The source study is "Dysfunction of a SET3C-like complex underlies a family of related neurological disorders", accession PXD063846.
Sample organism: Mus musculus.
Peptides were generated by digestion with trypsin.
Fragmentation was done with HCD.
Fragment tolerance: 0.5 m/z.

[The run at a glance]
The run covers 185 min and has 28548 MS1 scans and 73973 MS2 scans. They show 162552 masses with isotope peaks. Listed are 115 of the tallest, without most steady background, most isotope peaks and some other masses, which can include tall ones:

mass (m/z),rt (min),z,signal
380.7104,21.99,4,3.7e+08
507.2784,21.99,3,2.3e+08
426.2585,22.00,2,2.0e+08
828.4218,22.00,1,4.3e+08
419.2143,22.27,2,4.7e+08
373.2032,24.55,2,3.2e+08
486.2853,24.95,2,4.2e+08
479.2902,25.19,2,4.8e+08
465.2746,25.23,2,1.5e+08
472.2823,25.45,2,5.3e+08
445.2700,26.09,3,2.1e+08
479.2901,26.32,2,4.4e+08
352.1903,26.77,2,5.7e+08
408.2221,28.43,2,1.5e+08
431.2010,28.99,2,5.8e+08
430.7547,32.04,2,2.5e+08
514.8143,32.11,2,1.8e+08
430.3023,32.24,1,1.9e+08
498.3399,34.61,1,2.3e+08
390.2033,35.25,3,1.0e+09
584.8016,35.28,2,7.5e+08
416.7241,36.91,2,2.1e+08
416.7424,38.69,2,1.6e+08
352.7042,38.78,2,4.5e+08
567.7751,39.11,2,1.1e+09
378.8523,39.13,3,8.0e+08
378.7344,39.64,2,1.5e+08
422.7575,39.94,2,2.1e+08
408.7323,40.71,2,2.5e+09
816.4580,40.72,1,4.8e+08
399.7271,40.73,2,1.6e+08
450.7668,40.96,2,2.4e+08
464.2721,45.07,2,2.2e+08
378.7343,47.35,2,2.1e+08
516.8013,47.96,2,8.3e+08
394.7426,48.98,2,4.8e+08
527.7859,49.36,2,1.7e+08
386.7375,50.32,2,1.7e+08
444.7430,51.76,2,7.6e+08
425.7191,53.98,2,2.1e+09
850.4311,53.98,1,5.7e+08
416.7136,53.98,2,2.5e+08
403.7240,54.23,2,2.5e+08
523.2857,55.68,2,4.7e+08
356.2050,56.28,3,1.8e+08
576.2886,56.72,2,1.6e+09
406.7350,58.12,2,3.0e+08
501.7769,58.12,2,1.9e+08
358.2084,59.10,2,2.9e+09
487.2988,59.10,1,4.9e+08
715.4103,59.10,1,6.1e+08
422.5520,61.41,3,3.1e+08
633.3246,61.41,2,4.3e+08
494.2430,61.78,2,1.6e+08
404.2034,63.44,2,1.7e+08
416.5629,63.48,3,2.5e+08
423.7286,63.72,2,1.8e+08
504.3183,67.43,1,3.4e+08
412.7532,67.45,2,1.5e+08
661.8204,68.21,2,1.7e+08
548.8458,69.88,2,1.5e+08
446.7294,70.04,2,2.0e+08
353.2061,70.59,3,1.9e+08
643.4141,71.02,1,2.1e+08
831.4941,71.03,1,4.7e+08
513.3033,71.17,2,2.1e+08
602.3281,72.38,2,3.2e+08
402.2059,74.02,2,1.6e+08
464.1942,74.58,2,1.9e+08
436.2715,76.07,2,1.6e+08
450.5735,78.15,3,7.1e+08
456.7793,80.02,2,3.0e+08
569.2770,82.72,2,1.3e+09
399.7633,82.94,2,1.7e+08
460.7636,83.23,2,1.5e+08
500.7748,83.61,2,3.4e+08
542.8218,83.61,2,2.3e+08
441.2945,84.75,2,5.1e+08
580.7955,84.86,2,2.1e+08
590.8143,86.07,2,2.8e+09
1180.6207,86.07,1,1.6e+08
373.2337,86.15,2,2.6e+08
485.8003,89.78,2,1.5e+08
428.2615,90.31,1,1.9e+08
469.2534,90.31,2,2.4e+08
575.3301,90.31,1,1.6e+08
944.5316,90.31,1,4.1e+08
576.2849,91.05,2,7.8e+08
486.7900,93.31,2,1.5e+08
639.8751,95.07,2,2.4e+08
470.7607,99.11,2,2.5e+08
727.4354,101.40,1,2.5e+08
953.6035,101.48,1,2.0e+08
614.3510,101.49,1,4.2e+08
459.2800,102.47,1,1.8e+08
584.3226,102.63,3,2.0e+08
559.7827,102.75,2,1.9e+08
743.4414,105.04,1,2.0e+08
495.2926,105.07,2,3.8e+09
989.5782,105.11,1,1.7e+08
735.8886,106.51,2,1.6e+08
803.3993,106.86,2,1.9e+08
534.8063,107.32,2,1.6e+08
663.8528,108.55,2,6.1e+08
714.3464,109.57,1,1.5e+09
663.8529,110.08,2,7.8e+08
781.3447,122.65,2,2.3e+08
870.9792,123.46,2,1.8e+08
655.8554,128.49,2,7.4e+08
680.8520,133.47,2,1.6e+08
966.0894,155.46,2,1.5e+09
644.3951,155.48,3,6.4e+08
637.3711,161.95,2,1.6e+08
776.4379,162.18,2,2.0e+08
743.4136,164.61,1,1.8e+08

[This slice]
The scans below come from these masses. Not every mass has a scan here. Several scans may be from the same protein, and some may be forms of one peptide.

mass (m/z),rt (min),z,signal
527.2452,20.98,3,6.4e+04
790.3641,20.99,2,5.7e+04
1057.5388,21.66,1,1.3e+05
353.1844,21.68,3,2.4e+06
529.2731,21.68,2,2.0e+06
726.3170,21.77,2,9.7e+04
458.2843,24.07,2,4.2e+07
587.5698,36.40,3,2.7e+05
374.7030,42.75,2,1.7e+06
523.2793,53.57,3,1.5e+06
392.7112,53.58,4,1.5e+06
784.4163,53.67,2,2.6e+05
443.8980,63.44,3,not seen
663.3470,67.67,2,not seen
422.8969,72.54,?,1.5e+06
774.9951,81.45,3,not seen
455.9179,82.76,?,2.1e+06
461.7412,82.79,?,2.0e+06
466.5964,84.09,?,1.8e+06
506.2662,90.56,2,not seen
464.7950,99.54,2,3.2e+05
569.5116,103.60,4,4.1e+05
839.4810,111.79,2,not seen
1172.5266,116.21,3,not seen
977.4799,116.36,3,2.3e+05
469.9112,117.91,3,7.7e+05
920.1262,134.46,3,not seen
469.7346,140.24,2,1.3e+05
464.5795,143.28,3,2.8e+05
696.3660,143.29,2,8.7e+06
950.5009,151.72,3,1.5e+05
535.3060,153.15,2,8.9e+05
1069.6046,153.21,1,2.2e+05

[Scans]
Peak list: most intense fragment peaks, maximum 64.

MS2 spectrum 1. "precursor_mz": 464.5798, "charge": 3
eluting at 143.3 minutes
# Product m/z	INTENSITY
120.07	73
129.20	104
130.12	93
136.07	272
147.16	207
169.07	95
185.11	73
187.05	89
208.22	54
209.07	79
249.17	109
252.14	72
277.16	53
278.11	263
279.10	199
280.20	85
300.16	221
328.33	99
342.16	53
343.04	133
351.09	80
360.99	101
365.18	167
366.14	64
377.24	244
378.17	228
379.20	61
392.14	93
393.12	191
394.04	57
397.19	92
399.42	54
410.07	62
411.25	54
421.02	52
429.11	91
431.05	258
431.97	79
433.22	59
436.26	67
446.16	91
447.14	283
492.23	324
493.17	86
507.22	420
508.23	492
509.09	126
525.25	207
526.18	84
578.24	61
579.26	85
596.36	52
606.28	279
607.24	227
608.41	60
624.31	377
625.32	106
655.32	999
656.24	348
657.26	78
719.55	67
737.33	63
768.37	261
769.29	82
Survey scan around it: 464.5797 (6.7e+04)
Peak assignments: 147.16 (y1), 278.11 (y2), 377.24 (y3), 492.23 (y4), 655.32 (y5), 328.33 (y5++), 768.37 (y6), 525.25 (b5), 624.31 (b6), 737.33 (b7), 508.23 (b9++), 209.07 (b2-NH3), 507.22 (b5-H2O), 606.28 (b6-H2O), 136.07 (Y immonium), 493.17 (y4 M+1), 526.18 (b5 M+1), 625.32 (b6 M+1), 656.24 (y5 M+1), 769.29 (y6 M+1)
Proposed sequence: QPALDVLYDVMK [99%]

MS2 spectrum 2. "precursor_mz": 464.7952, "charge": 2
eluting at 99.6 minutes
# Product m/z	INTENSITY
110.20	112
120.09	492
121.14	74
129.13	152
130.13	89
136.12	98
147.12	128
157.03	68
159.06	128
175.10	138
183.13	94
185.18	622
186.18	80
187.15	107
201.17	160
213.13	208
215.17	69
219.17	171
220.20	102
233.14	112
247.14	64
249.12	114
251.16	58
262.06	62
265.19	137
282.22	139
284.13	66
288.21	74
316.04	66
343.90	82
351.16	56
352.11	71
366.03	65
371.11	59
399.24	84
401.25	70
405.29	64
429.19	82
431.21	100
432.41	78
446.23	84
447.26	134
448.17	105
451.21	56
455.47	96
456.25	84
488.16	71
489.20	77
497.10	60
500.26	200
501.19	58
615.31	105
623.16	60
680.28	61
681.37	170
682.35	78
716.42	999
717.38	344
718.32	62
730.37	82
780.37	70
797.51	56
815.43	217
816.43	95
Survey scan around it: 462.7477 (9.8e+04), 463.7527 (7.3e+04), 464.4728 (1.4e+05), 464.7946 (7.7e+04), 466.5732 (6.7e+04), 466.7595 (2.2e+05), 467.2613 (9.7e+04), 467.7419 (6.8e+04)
Peak assignments: 175.10 (y1), 288.21 (y2), 401.25 (y3), 500.26 (y4), 615.31 (y5), 716.42 (y6), 815.43 (y7), 213.13 (b2), 429.19 (b4), 157.03 (y1-H2O), 797.51 (y7-H2O), 185.18 (a2), 501.19 (y4 M+1), 717.38 (y6 M+1), 816.43 (y7 M+1)
Proposed sequence: IVTDVLLR [99%]

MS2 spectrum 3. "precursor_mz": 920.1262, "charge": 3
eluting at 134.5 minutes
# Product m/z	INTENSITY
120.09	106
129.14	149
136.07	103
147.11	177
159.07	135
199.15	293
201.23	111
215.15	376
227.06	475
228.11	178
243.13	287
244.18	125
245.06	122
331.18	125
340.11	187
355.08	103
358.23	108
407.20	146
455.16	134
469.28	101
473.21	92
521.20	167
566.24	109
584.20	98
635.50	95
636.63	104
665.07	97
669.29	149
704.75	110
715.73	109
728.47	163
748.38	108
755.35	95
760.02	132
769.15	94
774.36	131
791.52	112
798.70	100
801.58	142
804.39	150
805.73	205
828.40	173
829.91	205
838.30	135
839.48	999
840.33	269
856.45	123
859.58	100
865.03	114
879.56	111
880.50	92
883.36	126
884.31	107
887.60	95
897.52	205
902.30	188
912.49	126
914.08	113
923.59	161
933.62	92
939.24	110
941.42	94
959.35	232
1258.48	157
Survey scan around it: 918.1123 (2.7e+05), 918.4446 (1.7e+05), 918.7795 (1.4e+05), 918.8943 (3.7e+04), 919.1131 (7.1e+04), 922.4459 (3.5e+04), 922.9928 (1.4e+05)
Peak assignments: none made
Proposed sequence: no peptide assigned

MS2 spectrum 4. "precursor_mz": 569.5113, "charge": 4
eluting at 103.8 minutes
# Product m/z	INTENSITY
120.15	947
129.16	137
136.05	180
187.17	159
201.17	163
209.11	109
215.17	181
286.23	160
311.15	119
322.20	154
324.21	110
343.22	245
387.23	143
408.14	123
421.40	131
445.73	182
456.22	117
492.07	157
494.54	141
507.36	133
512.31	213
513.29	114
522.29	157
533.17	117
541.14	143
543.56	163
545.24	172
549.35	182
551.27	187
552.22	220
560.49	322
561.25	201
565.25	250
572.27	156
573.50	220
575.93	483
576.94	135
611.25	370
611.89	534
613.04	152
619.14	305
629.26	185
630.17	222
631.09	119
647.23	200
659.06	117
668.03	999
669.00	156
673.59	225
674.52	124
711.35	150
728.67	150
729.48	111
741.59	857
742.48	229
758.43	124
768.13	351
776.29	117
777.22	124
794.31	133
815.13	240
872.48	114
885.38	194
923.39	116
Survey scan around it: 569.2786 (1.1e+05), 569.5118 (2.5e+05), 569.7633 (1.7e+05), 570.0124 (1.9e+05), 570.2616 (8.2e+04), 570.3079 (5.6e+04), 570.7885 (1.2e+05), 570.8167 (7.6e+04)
Peak assignments: 322.20 (y2), 512.31 (y3), 885.38 (y6), 507.36 (y7++), 575.93 (y8++), 611.25 (y9++), 668.03 (y10++), 741.59 (y11++), 815.13 (y12++), 872.48 (y13++), 647.23 (b5), 794.31 (b6), 629.26 (b5-H2O), 776.29 (b6-H2O), 923.39 (b7-H2O), 565.25 (prec-H2O++++), 120.15 (F immonium)
Proposed sequence: QQM(ox)QDFFLAHKDEEW(kyn)FR [90%]

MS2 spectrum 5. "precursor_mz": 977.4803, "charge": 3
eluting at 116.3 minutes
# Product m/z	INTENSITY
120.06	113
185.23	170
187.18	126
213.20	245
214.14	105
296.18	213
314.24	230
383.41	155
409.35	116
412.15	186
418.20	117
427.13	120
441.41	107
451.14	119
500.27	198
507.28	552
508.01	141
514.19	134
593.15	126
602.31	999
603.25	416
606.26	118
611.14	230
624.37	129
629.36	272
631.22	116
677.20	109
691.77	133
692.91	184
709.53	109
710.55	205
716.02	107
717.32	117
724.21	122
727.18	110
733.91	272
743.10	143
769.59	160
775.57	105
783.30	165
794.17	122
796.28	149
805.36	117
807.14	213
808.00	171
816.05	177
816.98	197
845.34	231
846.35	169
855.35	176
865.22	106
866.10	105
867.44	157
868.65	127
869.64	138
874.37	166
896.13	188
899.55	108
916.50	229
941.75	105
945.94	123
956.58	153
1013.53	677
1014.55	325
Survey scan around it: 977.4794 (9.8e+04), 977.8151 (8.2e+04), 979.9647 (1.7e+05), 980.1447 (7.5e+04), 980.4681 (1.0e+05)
Peak assignments: 418.20 (y4), 602.31 (y6), 717.32 (y7), 916.50 (y10), 1013.53 (y11), 507.28 (y11++), 213.20 (b2), 314.24 (b3), 629.36 (b6), 874.37 (b17++), 296.18 (b3-H2O), 816.05 (b16-H2O++), 185.23 (a2), 845.34 (y9 or y18++), 603.25 (y6 M+1), 1014.55 (y11 M+1)
Proposed sequence: IVTISDPNNAGC(cam)SATM(ox)VAVPAGADPSTVAK [90%]

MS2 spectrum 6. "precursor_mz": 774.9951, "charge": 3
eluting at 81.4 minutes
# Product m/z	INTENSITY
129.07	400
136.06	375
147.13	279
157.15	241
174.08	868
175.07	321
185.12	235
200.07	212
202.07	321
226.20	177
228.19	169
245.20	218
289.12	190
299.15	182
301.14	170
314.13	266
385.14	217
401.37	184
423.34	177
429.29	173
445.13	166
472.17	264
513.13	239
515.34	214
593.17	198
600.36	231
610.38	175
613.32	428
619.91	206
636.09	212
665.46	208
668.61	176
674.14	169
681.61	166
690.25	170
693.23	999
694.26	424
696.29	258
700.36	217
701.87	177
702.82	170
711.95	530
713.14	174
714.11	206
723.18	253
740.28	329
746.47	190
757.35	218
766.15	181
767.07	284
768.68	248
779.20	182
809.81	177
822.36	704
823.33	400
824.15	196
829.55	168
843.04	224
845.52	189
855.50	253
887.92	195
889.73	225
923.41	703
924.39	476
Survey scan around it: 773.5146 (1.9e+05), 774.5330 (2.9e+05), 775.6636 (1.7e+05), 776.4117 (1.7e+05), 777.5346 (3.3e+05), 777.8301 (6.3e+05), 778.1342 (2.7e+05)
Peak assignments: none made
Proposed sequence: not identified

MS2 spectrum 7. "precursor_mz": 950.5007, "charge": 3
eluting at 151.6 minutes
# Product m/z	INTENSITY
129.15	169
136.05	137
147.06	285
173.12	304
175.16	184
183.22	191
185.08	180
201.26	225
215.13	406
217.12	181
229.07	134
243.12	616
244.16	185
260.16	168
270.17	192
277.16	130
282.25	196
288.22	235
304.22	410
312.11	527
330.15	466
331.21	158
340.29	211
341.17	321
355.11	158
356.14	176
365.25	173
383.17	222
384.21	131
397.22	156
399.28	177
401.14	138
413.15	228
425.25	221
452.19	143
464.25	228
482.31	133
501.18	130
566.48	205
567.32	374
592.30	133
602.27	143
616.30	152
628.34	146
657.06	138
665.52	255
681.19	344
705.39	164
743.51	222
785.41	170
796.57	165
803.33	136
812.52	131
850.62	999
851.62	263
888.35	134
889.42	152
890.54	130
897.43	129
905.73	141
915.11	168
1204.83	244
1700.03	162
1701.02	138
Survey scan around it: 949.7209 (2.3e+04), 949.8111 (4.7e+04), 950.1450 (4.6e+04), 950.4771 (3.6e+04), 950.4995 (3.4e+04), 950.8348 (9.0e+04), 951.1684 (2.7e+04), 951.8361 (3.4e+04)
Peak assignments: 147.06 (y1), 260.16 (y2), 464.25 (y4), 592.30 (y5), 705.39 (y6), 1700.03 (y15), 850.62 (y15++), 567.32 (y15+++), 915.11 (y16++), 243.12 (b2), 330.15 (b3), 129.15 (y1-H2O), 312.11 (b3-H2O), 425.25 (b4-H2O), 215.13 (a2), 681.19 (b13++ or y12++), 803.33 (y22+++ or y7-NH3), 1701.02 (y15 M+1)
Proposed sequence: LESLSAATTFEPLEPVKDTDIQGFLK [90%]

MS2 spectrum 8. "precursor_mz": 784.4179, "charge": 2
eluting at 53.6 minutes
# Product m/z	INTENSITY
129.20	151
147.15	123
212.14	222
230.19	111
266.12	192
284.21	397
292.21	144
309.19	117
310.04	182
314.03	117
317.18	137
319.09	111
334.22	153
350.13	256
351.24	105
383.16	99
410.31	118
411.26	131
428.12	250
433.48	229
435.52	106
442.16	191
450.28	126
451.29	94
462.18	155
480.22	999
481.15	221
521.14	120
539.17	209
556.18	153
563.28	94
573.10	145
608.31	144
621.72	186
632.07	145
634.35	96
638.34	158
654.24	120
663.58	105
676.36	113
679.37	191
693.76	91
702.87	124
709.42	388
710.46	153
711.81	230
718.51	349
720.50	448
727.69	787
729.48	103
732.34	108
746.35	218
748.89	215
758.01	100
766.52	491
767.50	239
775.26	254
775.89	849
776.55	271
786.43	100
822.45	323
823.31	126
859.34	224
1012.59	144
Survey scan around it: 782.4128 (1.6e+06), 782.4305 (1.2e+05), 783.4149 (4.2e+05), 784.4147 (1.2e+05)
Peak assignments: 147.15 (y1), 284.21 (y2), 383.16 (y3), 480.22 (y4), 608.31 (y5), 709.42 (y6), 822.45 (y7), 1012.59 (y8), 727.69 (y12++), 212.14 (b2), 428.12 (b4), 556.18 (b5), 746.35 (b6), 859.34 (b7), 266.12 (y2-H2O), 718.51 (y12-H2O++), 309.19 (b3-H2O), 310.04 (b3-NH3), 539.17 (b5-NH3), 775.26 (prec-H2O++), 481.15 (y4 M+1), 710.46 (y6 M+1), 823.31 (y7 M+1)
Proposed sequence: NPDTQW(kyn)ITKPVHK [90%]

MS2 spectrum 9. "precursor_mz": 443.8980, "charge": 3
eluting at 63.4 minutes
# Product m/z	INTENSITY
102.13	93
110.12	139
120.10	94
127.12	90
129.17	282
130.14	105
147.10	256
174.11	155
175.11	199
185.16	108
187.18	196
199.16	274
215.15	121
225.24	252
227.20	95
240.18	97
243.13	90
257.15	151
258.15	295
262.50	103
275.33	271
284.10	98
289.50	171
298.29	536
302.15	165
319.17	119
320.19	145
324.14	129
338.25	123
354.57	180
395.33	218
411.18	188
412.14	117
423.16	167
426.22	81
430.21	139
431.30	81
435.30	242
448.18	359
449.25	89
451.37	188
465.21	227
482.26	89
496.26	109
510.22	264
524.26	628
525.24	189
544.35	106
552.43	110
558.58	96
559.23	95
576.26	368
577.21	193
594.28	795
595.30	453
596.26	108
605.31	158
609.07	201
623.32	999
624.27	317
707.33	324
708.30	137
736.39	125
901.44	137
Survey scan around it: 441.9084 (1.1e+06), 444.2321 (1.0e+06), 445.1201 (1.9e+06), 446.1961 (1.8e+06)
Peak assignments: 147.10 (y1), 465.21 (y3), 594.28 (y4), 707.33 (y5), 609.07 (y10++), 338.25 (b3), 524.26 (b5), 623.32 (b6), 736.39 (b7), 257.15 (y2-H2O), 258.15 (y2-NH3), 448.18 (y3-NH3), 576.26 (y4-H2O), 320.19 (b3-H2O), 605.31 (b6-H2O), 110.12 (H immonium), 449.25 (y3-NH3 M+1), 525.24 (b5 M+1), 624.27 (b6 M+1), 708.30 (y5 M+1)
Proposed sequence: ISHGEVLEW(kyn)QK [90%]

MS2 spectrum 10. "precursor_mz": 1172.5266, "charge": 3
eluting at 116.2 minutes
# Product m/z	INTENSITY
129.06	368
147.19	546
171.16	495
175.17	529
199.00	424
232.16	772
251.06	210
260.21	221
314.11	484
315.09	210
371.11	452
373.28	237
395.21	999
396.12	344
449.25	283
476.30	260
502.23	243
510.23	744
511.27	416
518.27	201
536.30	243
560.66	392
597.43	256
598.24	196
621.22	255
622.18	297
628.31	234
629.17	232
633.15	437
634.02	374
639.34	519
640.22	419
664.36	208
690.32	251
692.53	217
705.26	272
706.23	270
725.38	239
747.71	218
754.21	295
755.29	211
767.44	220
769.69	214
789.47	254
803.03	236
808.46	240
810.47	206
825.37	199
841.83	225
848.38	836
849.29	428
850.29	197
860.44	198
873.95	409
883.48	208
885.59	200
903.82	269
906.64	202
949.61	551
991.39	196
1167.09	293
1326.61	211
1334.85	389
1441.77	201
Peak assignments: 147.19 (y1), 260.21 (y2), 373.28 (y3), 502.23 (y4), 690.32 (y6), 789.47 (y7), 395.21 (y7++), 949.61 (y8), 1334.85 (y23++), 199.00 (b2), 371.11 (b4), 518.27 (b5), 633.15 (b6), 848.38 (b8), 705.26 (b13++), 129.06 (y1-H2O), 873.95 (b16-H2O++), 171.16 (a2), 849.29 (b8 M+1)
Proposed sequence: PTGDFDSKPSW(kyn)ADQVEEEGEDDKC(cam)VTSELLK [35%]

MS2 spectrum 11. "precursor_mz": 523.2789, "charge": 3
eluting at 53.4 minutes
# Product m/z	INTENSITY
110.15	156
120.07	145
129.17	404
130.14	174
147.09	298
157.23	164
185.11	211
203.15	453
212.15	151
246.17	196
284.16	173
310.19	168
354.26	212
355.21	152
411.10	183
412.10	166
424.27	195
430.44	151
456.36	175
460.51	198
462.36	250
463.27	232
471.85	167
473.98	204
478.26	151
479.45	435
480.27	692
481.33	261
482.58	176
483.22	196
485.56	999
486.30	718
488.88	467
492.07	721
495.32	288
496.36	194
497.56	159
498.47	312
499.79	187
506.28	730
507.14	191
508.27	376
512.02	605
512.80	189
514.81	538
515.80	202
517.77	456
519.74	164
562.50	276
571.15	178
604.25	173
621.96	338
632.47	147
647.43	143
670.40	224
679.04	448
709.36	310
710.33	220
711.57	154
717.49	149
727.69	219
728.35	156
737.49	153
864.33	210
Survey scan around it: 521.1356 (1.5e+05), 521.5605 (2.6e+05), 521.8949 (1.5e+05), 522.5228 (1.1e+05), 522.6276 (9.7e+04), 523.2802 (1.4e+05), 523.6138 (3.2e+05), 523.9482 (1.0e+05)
The same neutral mass as scan 8, at another charge and at about the same time. Recurring here: that scan's b2, y1, y2, y4, y6 and y12++.
Peak assignments: 147.09 (y1), 284.16 (y2), 480.27 (y4), 709.36 (y6), 571.15 (y9++), 679.04 (y11++), 727.69 (y12++), 485.56 (y12+++), 212.15 (b2), 430.44 (b7++), 129.17 (y1-H2O), 462.36 (y4-H2O), 411.10 (b4-NH3), 471.85 (b8-H2O++), 110.15 (H immonium), 481.33 (y4 M+1)
Proposed sequence: NPDTQW(kyn)ITKPVHK [85%]

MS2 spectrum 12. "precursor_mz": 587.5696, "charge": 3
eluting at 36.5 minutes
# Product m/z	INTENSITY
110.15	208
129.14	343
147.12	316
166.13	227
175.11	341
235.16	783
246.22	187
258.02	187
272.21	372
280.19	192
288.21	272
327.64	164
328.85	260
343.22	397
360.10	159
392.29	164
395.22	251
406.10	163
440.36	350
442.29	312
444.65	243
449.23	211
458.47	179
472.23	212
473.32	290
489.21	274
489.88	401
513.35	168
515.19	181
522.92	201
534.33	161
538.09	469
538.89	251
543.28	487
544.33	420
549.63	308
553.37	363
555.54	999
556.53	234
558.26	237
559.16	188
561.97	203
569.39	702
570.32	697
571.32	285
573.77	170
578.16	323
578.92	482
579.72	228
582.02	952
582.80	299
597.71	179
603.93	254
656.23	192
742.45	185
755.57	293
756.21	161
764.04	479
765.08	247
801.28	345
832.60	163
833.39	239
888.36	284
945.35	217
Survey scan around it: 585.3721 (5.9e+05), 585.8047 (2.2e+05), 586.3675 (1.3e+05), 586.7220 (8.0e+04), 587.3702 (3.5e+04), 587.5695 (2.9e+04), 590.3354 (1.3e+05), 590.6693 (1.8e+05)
Peak assignments: 147.12 (y1), 406.10 (y3), 543.28 (y4), 801.28 (y6), 888.36 (y7), 444.65 (y7++), 945.35 (y8), 473.32 (y8++), 553.37 (y9++), 764.04 (y12++), 832.60 (y13++), 555.54 (y13+++), 235.16 (b2), 395.22 (b3), 656.23 (b5), 328.85 (b5++), 742.45 (b12++), 129.14 (y1-H2O), 110.15 (H immonium)
Proposed sequence: PHC(cam)FNC(cam)GSEEHQMK [99%]

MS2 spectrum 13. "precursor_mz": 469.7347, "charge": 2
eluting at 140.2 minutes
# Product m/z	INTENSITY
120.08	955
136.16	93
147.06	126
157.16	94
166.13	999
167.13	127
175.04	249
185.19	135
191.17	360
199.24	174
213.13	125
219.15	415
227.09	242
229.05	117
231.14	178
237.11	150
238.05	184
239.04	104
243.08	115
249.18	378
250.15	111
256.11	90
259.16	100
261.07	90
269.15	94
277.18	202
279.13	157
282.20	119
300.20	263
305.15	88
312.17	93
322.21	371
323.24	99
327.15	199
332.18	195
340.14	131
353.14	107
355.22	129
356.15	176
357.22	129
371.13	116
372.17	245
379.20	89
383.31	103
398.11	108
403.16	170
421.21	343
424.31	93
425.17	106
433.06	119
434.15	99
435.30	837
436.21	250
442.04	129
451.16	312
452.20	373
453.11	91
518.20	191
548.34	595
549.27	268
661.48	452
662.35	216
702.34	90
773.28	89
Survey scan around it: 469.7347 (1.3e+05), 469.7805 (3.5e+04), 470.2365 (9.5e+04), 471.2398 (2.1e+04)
Peak assignments: 166.13 (y1), 237.11 (y2), 421.21 (y4), 219.15 (b2), 332.18 (b3), 702.34 (b7), 773.28 (b8), 191.17 (a2), 403.16 (b4 or y4-H2O), 518.20 (b5 or y5-H2O), 120.08 (F immonium)
Proposed sequence: AFLADPSAF [99%]

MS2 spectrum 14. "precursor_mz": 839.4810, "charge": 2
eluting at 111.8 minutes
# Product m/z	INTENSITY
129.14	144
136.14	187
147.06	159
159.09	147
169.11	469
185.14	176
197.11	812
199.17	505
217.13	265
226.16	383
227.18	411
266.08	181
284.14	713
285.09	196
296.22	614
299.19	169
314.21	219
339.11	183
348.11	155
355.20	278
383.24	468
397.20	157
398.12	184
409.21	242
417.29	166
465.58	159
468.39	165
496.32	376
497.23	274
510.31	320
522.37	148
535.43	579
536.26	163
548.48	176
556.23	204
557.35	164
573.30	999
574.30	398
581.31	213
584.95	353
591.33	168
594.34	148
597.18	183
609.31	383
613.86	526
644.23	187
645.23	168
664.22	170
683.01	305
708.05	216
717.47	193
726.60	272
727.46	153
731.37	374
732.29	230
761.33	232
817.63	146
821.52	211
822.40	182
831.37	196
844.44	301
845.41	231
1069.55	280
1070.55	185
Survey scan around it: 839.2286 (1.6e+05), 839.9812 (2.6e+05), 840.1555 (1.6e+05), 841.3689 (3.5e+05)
Peak assignments: 147.06 (y1), 348.11 (y3), 573.30 (y5), 644.23 (y6), 731.37 (y7), 844.44 (y8), 1069.55 (y10), 535.43 (y10++), 584.95 (y11++), 683.01 (y13++), 726.60 (y14++), 227.18 (b2), 314.21 (b3), 510.31 (b5), 609.31 (b6), 129.14 (y1-H2O), 556.23 (y5-NH3), 296.22 (b3-H2O), 591.33 (b6-H2O), 199.17 (a2), 383.24 (a4), 581.31 (a6), 574.30 (y5 M+1), 732.29 (y7 M+1), 1070.55 (y10 M+1)
Proposed sequence: LLSPVVPQISAPQSNK [99%]

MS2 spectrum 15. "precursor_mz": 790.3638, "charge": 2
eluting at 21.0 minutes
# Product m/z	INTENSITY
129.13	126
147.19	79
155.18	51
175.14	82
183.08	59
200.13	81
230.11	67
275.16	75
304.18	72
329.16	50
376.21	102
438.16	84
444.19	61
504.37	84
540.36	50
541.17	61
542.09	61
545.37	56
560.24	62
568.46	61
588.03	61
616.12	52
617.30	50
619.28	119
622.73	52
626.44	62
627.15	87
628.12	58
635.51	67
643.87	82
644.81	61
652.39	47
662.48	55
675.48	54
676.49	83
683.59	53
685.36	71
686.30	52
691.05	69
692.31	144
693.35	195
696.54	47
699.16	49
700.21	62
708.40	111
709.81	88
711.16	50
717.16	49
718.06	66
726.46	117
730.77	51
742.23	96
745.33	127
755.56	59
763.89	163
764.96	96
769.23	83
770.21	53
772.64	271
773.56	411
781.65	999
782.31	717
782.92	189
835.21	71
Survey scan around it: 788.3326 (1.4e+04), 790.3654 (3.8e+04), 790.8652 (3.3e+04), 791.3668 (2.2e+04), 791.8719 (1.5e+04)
Peak assignments: 147.19 (y1), 275.16 (y2), 376.21 (y3), 504.37 (y4), 619.28 (y5), 726.46 (y13++), 200.13 (b2), 329.16 (b3), 129.13 (y1-H2O), 183.08 (b2-NH3), 541.17 (b5-NH3), 627.15 (b6-H2O), 781.65 (prec-H2O++), 782.31 (prec-NH3++)
Proposed sequence: QAENDSSNDDKTKK [99%]

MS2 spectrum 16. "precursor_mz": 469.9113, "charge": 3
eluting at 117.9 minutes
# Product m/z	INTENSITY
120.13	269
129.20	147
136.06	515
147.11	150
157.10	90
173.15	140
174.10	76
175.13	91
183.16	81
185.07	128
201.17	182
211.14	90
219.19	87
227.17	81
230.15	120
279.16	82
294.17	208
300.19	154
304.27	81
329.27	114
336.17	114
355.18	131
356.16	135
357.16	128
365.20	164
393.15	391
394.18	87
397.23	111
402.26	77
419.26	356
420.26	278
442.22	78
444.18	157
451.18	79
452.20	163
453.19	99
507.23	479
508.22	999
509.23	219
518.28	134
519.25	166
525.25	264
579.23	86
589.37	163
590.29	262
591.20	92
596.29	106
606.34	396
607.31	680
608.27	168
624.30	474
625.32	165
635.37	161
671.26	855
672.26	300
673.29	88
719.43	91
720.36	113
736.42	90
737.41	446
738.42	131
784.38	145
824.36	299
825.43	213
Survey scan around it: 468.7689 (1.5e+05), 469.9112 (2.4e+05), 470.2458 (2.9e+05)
Against scan 1, this peptide measures about 15.99 Da heavier. Shared peaks include scan 1's b5, b6, b7 and y1. Shifted by that mass, divided by the ion's charge: that scan's y2 to 294.17, y4 to 508.22, y5 to 671.26, y5++ to 336.17, y6 to 784.38.
Peak assignments: 147.11 (y1), 294.17 (y2), 508.22 (y4), 671.26 (y5), 336.17 (y5++), 784.38 (y6), 525.25 (b5), 624.30 (b6), 737.41 (b7), 451.18 (b8++), 279.16 (b3-H2O), 507.23 (b5-H2O), 606.34 (b6-H2O), 719.43 (b7-H2O), 393.15 (y3 or y6++), 136.06 (Y immonium), 509.23 (y4 M+1), 625.32 (b6 M+1), 672.26 (y5 M+1), 738.42 (b7 M+1)
Proposed sequence: QPALDVLYDVM(ox)K [99%]

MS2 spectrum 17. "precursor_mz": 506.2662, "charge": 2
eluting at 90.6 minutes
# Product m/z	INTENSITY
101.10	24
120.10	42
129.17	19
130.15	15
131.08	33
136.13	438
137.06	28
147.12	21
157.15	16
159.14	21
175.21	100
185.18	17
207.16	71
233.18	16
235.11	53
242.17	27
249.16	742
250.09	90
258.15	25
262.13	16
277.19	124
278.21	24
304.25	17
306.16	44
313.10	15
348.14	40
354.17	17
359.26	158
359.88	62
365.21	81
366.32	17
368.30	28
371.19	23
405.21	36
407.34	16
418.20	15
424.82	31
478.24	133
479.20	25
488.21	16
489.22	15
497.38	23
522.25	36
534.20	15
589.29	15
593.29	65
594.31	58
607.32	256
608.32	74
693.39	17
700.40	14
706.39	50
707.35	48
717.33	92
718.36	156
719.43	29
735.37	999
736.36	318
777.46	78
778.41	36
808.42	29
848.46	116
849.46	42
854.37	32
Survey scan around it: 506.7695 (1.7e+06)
Peak assignments: 175.21 (y1), 365.21 (y2), 478.24 (y3), 607.32 (y4), 735.37 (y5), 368.30 (y5++), 848.46 (y6), 424.82 (y6++), 277.19 (b2), 405.21 (b3), 348.14 (y2-NH3), 717.33 (y5-H2O), 718.36 (y5-NH3), 359.26 (y5-H2O++), 249.16 (a2), 497.38 (prec-H2O++), 366.32 (y2 M+1), 479.20 (y3 M+1), 608.32 (y4 M+1), 719.43 (y5-NH3 M+1), 736.36 (y5 M+1), 849.46 (y6 M+1)
Proposed sequence: YIQELW(kyn)R [90%]

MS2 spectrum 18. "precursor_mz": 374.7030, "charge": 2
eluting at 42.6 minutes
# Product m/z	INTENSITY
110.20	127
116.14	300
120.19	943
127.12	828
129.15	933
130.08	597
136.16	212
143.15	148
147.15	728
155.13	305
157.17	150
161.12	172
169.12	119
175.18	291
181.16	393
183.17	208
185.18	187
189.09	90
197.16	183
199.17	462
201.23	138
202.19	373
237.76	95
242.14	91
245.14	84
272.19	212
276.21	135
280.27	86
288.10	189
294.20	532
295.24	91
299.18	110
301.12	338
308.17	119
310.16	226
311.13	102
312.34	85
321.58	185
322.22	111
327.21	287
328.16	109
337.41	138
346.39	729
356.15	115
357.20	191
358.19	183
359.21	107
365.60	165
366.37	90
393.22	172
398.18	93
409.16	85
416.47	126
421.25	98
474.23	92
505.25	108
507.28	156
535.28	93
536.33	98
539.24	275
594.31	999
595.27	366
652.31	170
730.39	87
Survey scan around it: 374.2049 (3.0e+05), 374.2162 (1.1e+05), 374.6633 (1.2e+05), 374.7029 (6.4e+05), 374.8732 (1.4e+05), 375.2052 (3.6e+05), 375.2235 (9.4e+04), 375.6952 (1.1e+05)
Peak assignments: 147.15 (y1), 294.20 (y2), 393.22 (y3), 507.28 (y4), 594.31 (y5), 346.39 (y6++), 155.13 (b2), 242.14 (b3), 356.15 (b4), 129.15 (y1-H2O), 276.21 (y2-H2O), 127.12 (a2), 365.60 (prec-H2O++), 120.19 (F immonium), 595.27 (y5 M+1)
Proposed sequence: GPSNVFK [90%]

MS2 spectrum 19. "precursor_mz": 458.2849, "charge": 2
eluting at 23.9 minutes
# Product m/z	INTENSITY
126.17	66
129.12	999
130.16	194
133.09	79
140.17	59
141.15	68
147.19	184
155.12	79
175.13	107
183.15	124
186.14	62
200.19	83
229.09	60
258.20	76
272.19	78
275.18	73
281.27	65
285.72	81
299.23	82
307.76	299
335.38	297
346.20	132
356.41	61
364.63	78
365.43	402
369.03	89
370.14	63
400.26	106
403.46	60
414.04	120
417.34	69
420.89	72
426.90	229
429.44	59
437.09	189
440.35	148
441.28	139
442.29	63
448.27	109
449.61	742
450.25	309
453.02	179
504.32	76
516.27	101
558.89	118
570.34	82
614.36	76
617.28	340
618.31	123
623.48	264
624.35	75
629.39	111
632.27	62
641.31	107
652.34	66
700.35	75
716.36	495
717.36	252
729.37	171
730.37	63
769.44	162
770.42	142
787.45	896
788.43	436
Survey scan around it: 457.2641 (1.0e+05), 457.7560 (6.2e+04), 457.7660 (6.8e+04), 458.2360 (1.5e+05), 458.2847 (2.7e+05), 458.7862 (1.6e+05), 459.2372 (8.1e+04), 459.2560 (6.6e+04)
Peak assignments: 147.19 (y1), 275.18 (y2), 787.45 (y8), 186.14 (b2), 641.31 (b7), 769.44 (b8), 129.12 (y1-H2O), 258.20 (y2-NH3), 623.48 (b7-H2O), 449.61 (prec-H2O++), 450.25 (prec-NH3++), 788.43 (y8 M+1)
Proposed sequence: KGPSSAIKK [50%] / QGTIKIQK [25%]
The fragments do not clearly separate these candidates.

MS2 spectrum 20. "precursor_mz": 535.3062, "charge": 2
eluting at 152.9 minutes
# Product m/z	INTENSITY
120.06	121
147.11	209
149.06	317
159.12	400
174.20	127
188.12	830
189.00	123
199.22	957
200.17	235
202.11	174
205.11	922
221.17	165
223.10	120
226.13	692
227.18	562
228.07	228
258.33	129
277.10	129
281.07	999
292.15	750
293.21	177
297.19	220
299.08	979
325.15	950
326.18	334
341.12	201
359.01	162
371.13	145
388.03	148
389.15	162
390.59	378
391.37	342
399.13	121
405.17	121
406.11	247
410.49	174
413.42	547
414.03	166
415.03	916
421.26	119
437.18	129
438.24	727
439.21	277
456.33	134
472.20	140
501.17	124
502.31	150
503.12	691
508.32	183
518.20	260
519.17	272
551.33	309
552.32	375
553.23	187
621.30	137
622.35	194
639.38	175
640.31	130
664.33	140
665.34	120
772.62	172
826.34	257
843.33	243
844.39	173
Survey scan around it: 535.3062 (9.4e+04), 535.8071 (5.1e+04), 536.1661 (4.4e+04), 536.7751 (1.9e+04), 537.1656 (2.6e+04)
Peak assignments: 147.11 (y1), 405.17 (y4), 518.20 (y5), 292.15 (b2), 552.32 (b4), 421.26 (b3-H2O), 120.06 (F immonium)
Proposed sequence: KYFILNGSK [95%]

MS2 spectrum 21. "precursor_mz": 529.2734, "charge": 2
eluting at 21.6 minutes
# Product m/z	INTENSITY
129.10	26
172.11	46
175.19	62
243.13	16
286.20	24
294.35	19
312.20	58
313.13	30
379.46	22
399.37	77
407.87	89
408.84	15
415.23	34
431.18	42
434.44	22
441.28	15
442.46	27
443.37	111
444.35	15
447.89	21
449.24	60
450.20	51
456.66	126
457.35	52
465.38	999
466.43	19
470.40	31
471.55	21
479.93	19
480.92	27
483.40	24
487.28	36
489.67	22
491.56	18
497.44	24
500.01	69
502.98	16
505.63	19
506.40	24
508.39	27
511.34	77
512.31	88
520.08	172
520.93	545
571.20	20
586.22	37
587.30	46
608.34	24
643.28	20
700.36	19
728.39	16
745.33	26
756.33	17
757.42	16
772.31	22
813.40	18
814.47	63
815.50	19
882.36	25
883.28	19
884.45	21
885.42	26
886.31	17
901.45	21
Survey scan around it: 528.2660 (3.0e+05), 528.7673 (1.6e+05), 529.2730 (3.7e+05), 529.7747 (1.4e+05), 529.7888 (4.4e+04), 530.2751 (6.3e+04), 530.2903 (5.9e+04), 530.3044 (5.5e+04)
Peak assignments: 487.28 (y4), 643.28 (y5), 772.31 (y6), 901.45 (y7), 286.20 (b2), 415.23 (b3), 571.20 (b4), 456.66 (b7++), 884.45 (y7-NH3), 520.08 (prec-H2O++)
Proposed sequence: REERPENK [99%]

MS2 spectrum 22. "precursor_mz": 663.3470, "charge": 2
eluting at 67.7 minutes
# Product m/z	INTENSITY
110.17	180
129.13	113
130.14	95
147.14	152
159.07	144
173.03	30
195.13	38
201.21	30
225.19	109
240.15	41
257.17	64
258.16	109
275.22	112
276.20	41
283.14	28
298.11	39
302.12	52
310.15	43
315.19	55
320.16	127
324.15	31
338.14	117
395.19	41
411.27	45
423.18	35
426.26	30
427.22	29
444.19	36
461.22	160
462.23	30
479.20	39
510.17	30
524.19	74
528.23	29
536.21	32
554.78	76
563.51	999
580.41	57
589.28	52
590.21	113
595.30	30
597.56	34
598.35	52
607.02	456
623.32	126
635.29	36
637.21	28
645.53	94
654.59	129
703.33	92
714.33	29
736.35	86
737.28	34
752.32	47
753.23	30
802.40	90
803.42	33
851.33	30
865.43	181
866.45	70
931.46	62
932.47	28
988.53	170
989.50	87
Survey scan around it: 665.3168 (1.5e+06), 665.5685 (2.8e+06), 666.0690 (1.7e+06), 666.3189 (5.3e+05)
Against scan 9, this peptide measures about 3.99 Da lighter. The peaks in common include scan 9's b3, b5, b6, b7 and y1. Moved by the same mass, divided by the ion's charge: that scan's y3 to 461.22, y4 to 590.21, y5 to 703.33, y10++ to 607.02.
Peak assignments: 147.14 (y1), 275.22 (y2), 461.22 (y3), 590.21 (y4), 703.33 (y5), 802.40 (y6), 931.46 (y7), 988.53 (y8), 563.51 (y9++), 607.02 (y10++), 201.21 (b2), 338.14 (b3), 395.19 (b4), 524.19 (b5), 623.32 (b6), 736.35 (b7), 865.43 (b8), 129.13 (y1-H2O), 257.17 (y2-H2O), 258.16 (y2-NH3), 444.19 (y3-NH3), 320.16 (b3-H2O), 173.03 (a2), 310.15 (a3), 595.30 (a6), 654.59 (prec-H2O++), 110.17 (H immonium), 159.07 (W immonium), 462.23 (y3 M+1), 737.28 (b7 M+1), 803.42 (y6 M+1), 866.45 (b8 M+1), 932.47 (y7 M+1), 989.50 (y8 M+1)
Proposed sequence: ISHGEVLEWQK [99%]

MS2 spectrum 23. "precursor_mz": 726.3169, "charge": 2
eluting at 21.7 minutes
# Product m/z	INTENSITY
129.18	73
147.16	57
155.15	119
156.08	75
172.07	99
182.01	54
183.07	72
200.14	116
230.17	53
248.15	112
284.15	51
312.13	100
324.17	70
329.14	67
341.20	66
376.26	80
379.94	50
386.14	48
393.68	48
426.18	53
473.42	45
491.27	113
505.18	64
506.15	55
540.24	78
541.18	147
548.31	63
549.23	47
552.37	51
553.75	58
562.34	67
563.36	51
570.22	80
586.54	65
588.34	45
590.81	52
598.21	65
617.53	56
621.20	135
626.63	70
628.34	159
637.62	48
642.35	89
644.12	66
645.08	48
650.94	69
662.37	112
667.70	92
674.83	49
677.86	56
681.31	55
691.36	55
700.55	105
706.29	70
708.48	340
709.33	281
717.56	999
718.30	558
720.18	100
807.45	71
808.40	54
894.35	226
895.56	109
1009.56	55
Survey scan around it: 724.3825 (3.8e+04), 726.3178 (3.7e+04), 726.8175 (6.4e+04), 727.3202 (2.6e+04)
Against scan 15, the neutral mass is about 128.09 Da lighter. Shared peaks include that scan's b2, b3 and y1. Shifted by that mass, divided by the ion's charge: that scan's y3 to 248.15 (y2 here), y4 to 376.26 (y3 here), y5 to 491.27 (y4 here), y13++ to 662.37 (y12++ here).
Peak assignments: 147.16 (y1), 248.15 (y2), 376.26 (y3), 491.27 (y4), 807.45 (y7), 894.35 (y8), 1009.56 (y9), 505.18 (y9++), 562.34 (y10++), 662.37 (y12++), 200.14 (b2), 329.14 (b3), 129.18 (y1-H2O), 230.17 (y2-H2O), 588.34 (y5-H2O), 182.01 (b2-H2O), 183.07 (b2-NH3), 312.13 (b3-NH3), 426.18 (b4-NH3), 540.24 (b5-H2O), 541.18 (b5-NH3), 172.07 (a2), 717.56 (prec-H2O++)
Proposed sequence: QAENDSSNDDKTK [99%]

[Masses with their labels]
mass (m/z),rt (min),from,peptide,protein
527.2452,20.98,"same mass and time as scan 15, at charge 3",QAENDSSNDDKTKK,Srrt
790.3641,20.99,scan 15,QAENDSSNDDKTKK,Srrt
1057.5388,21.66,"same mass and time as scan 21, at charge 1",REERPENK,-
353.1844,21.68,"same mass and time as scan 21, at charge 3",REERPENK,-
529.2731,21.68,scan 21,REERPENK,-
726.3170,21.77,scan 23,QAENDSSNDDKTK,Srrt
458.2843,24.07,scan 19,KGPSSAIKK (uncertain),-
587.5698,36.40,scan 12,PHC(cam)FNC(cam)GSEEHQMK,-
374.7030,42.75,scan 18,GPSNVFK,-
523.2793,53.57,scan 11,NPDTQW(kyn)ITKPVHK,Rpl15
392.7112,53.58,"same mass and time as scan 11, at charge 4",NPDTQW(kyn)ITKPVHK,Rpl15
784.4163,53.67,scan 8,NPDTQW(kyn)ITKPVHK,Rpl15
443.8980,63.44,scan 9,ISHGEVLEW(kyn)QK,Srrt
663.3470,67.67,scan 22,ISHGEVLEWQK,Srrt
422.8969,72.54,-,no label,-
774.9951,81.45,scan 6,no label,-
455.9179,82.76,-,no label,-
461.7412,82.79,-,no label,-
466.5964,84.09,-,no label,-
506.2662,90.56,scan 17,YIQELW(kyn)R,Rpl15
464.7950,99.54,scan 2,IVTDVLLR,Brwd3
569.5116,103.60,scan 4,QQM(ox)QDFFLAHKDEEW(kyn)FR,Srrt
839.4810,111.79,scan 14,LLSPVVPQISAPQSNK,Nup93
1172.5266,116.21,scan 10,PTGDFDSKPSW(kyn)ADQVEEEGEDDKC(cam)VTSELLK (only a guess),-
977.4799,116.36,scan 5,IVTISDPNNAGC(cam)SATM(ox)VAVPAGADPSTVAK,-
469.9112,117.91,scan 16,QPALDVLYDVM(ox)K,-
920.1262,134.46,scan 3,no label,-
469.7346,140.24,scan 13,AFLADPSAF,-
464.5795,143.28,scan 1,QPALDVLYDVMK,-
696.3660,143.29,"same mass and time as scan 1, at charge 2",QPALDVLYDVMK,-
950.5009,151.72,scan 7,LESLSAATTFEPLEPVKDTDIQGFLK,Nup93
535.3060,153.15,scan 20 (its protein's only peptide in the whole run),KYFILNGSK,Acad9 (rests on one peptide)
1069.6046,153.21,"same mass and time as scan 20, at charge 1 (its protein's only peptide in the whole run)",KYFILNGSK,Acad9 (rests on one peptide)

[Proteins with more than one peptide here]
- Scans 4, 9, 15, 22 and 23: 4 peptides of Serrate RNA effector molecule homolog (Srrt, Q99MR6). These scans cover residues 182-198, 314-327 and 653-663 of its 875 residues.
- Scans 7 and 14: 2 peptides of Nuclear pore complex protein Nup93 (Nup93, Q8BJ71). These scans cover residues 78-103 and 645-660 of its 819 residues.
- Scans 8, 11 and 17: 2 peptides of Large ribosomal subunit protein eL15 (Rpl15, Q9CZM2). These scans cover residues 6-12 and 145-157 of its 204 residues.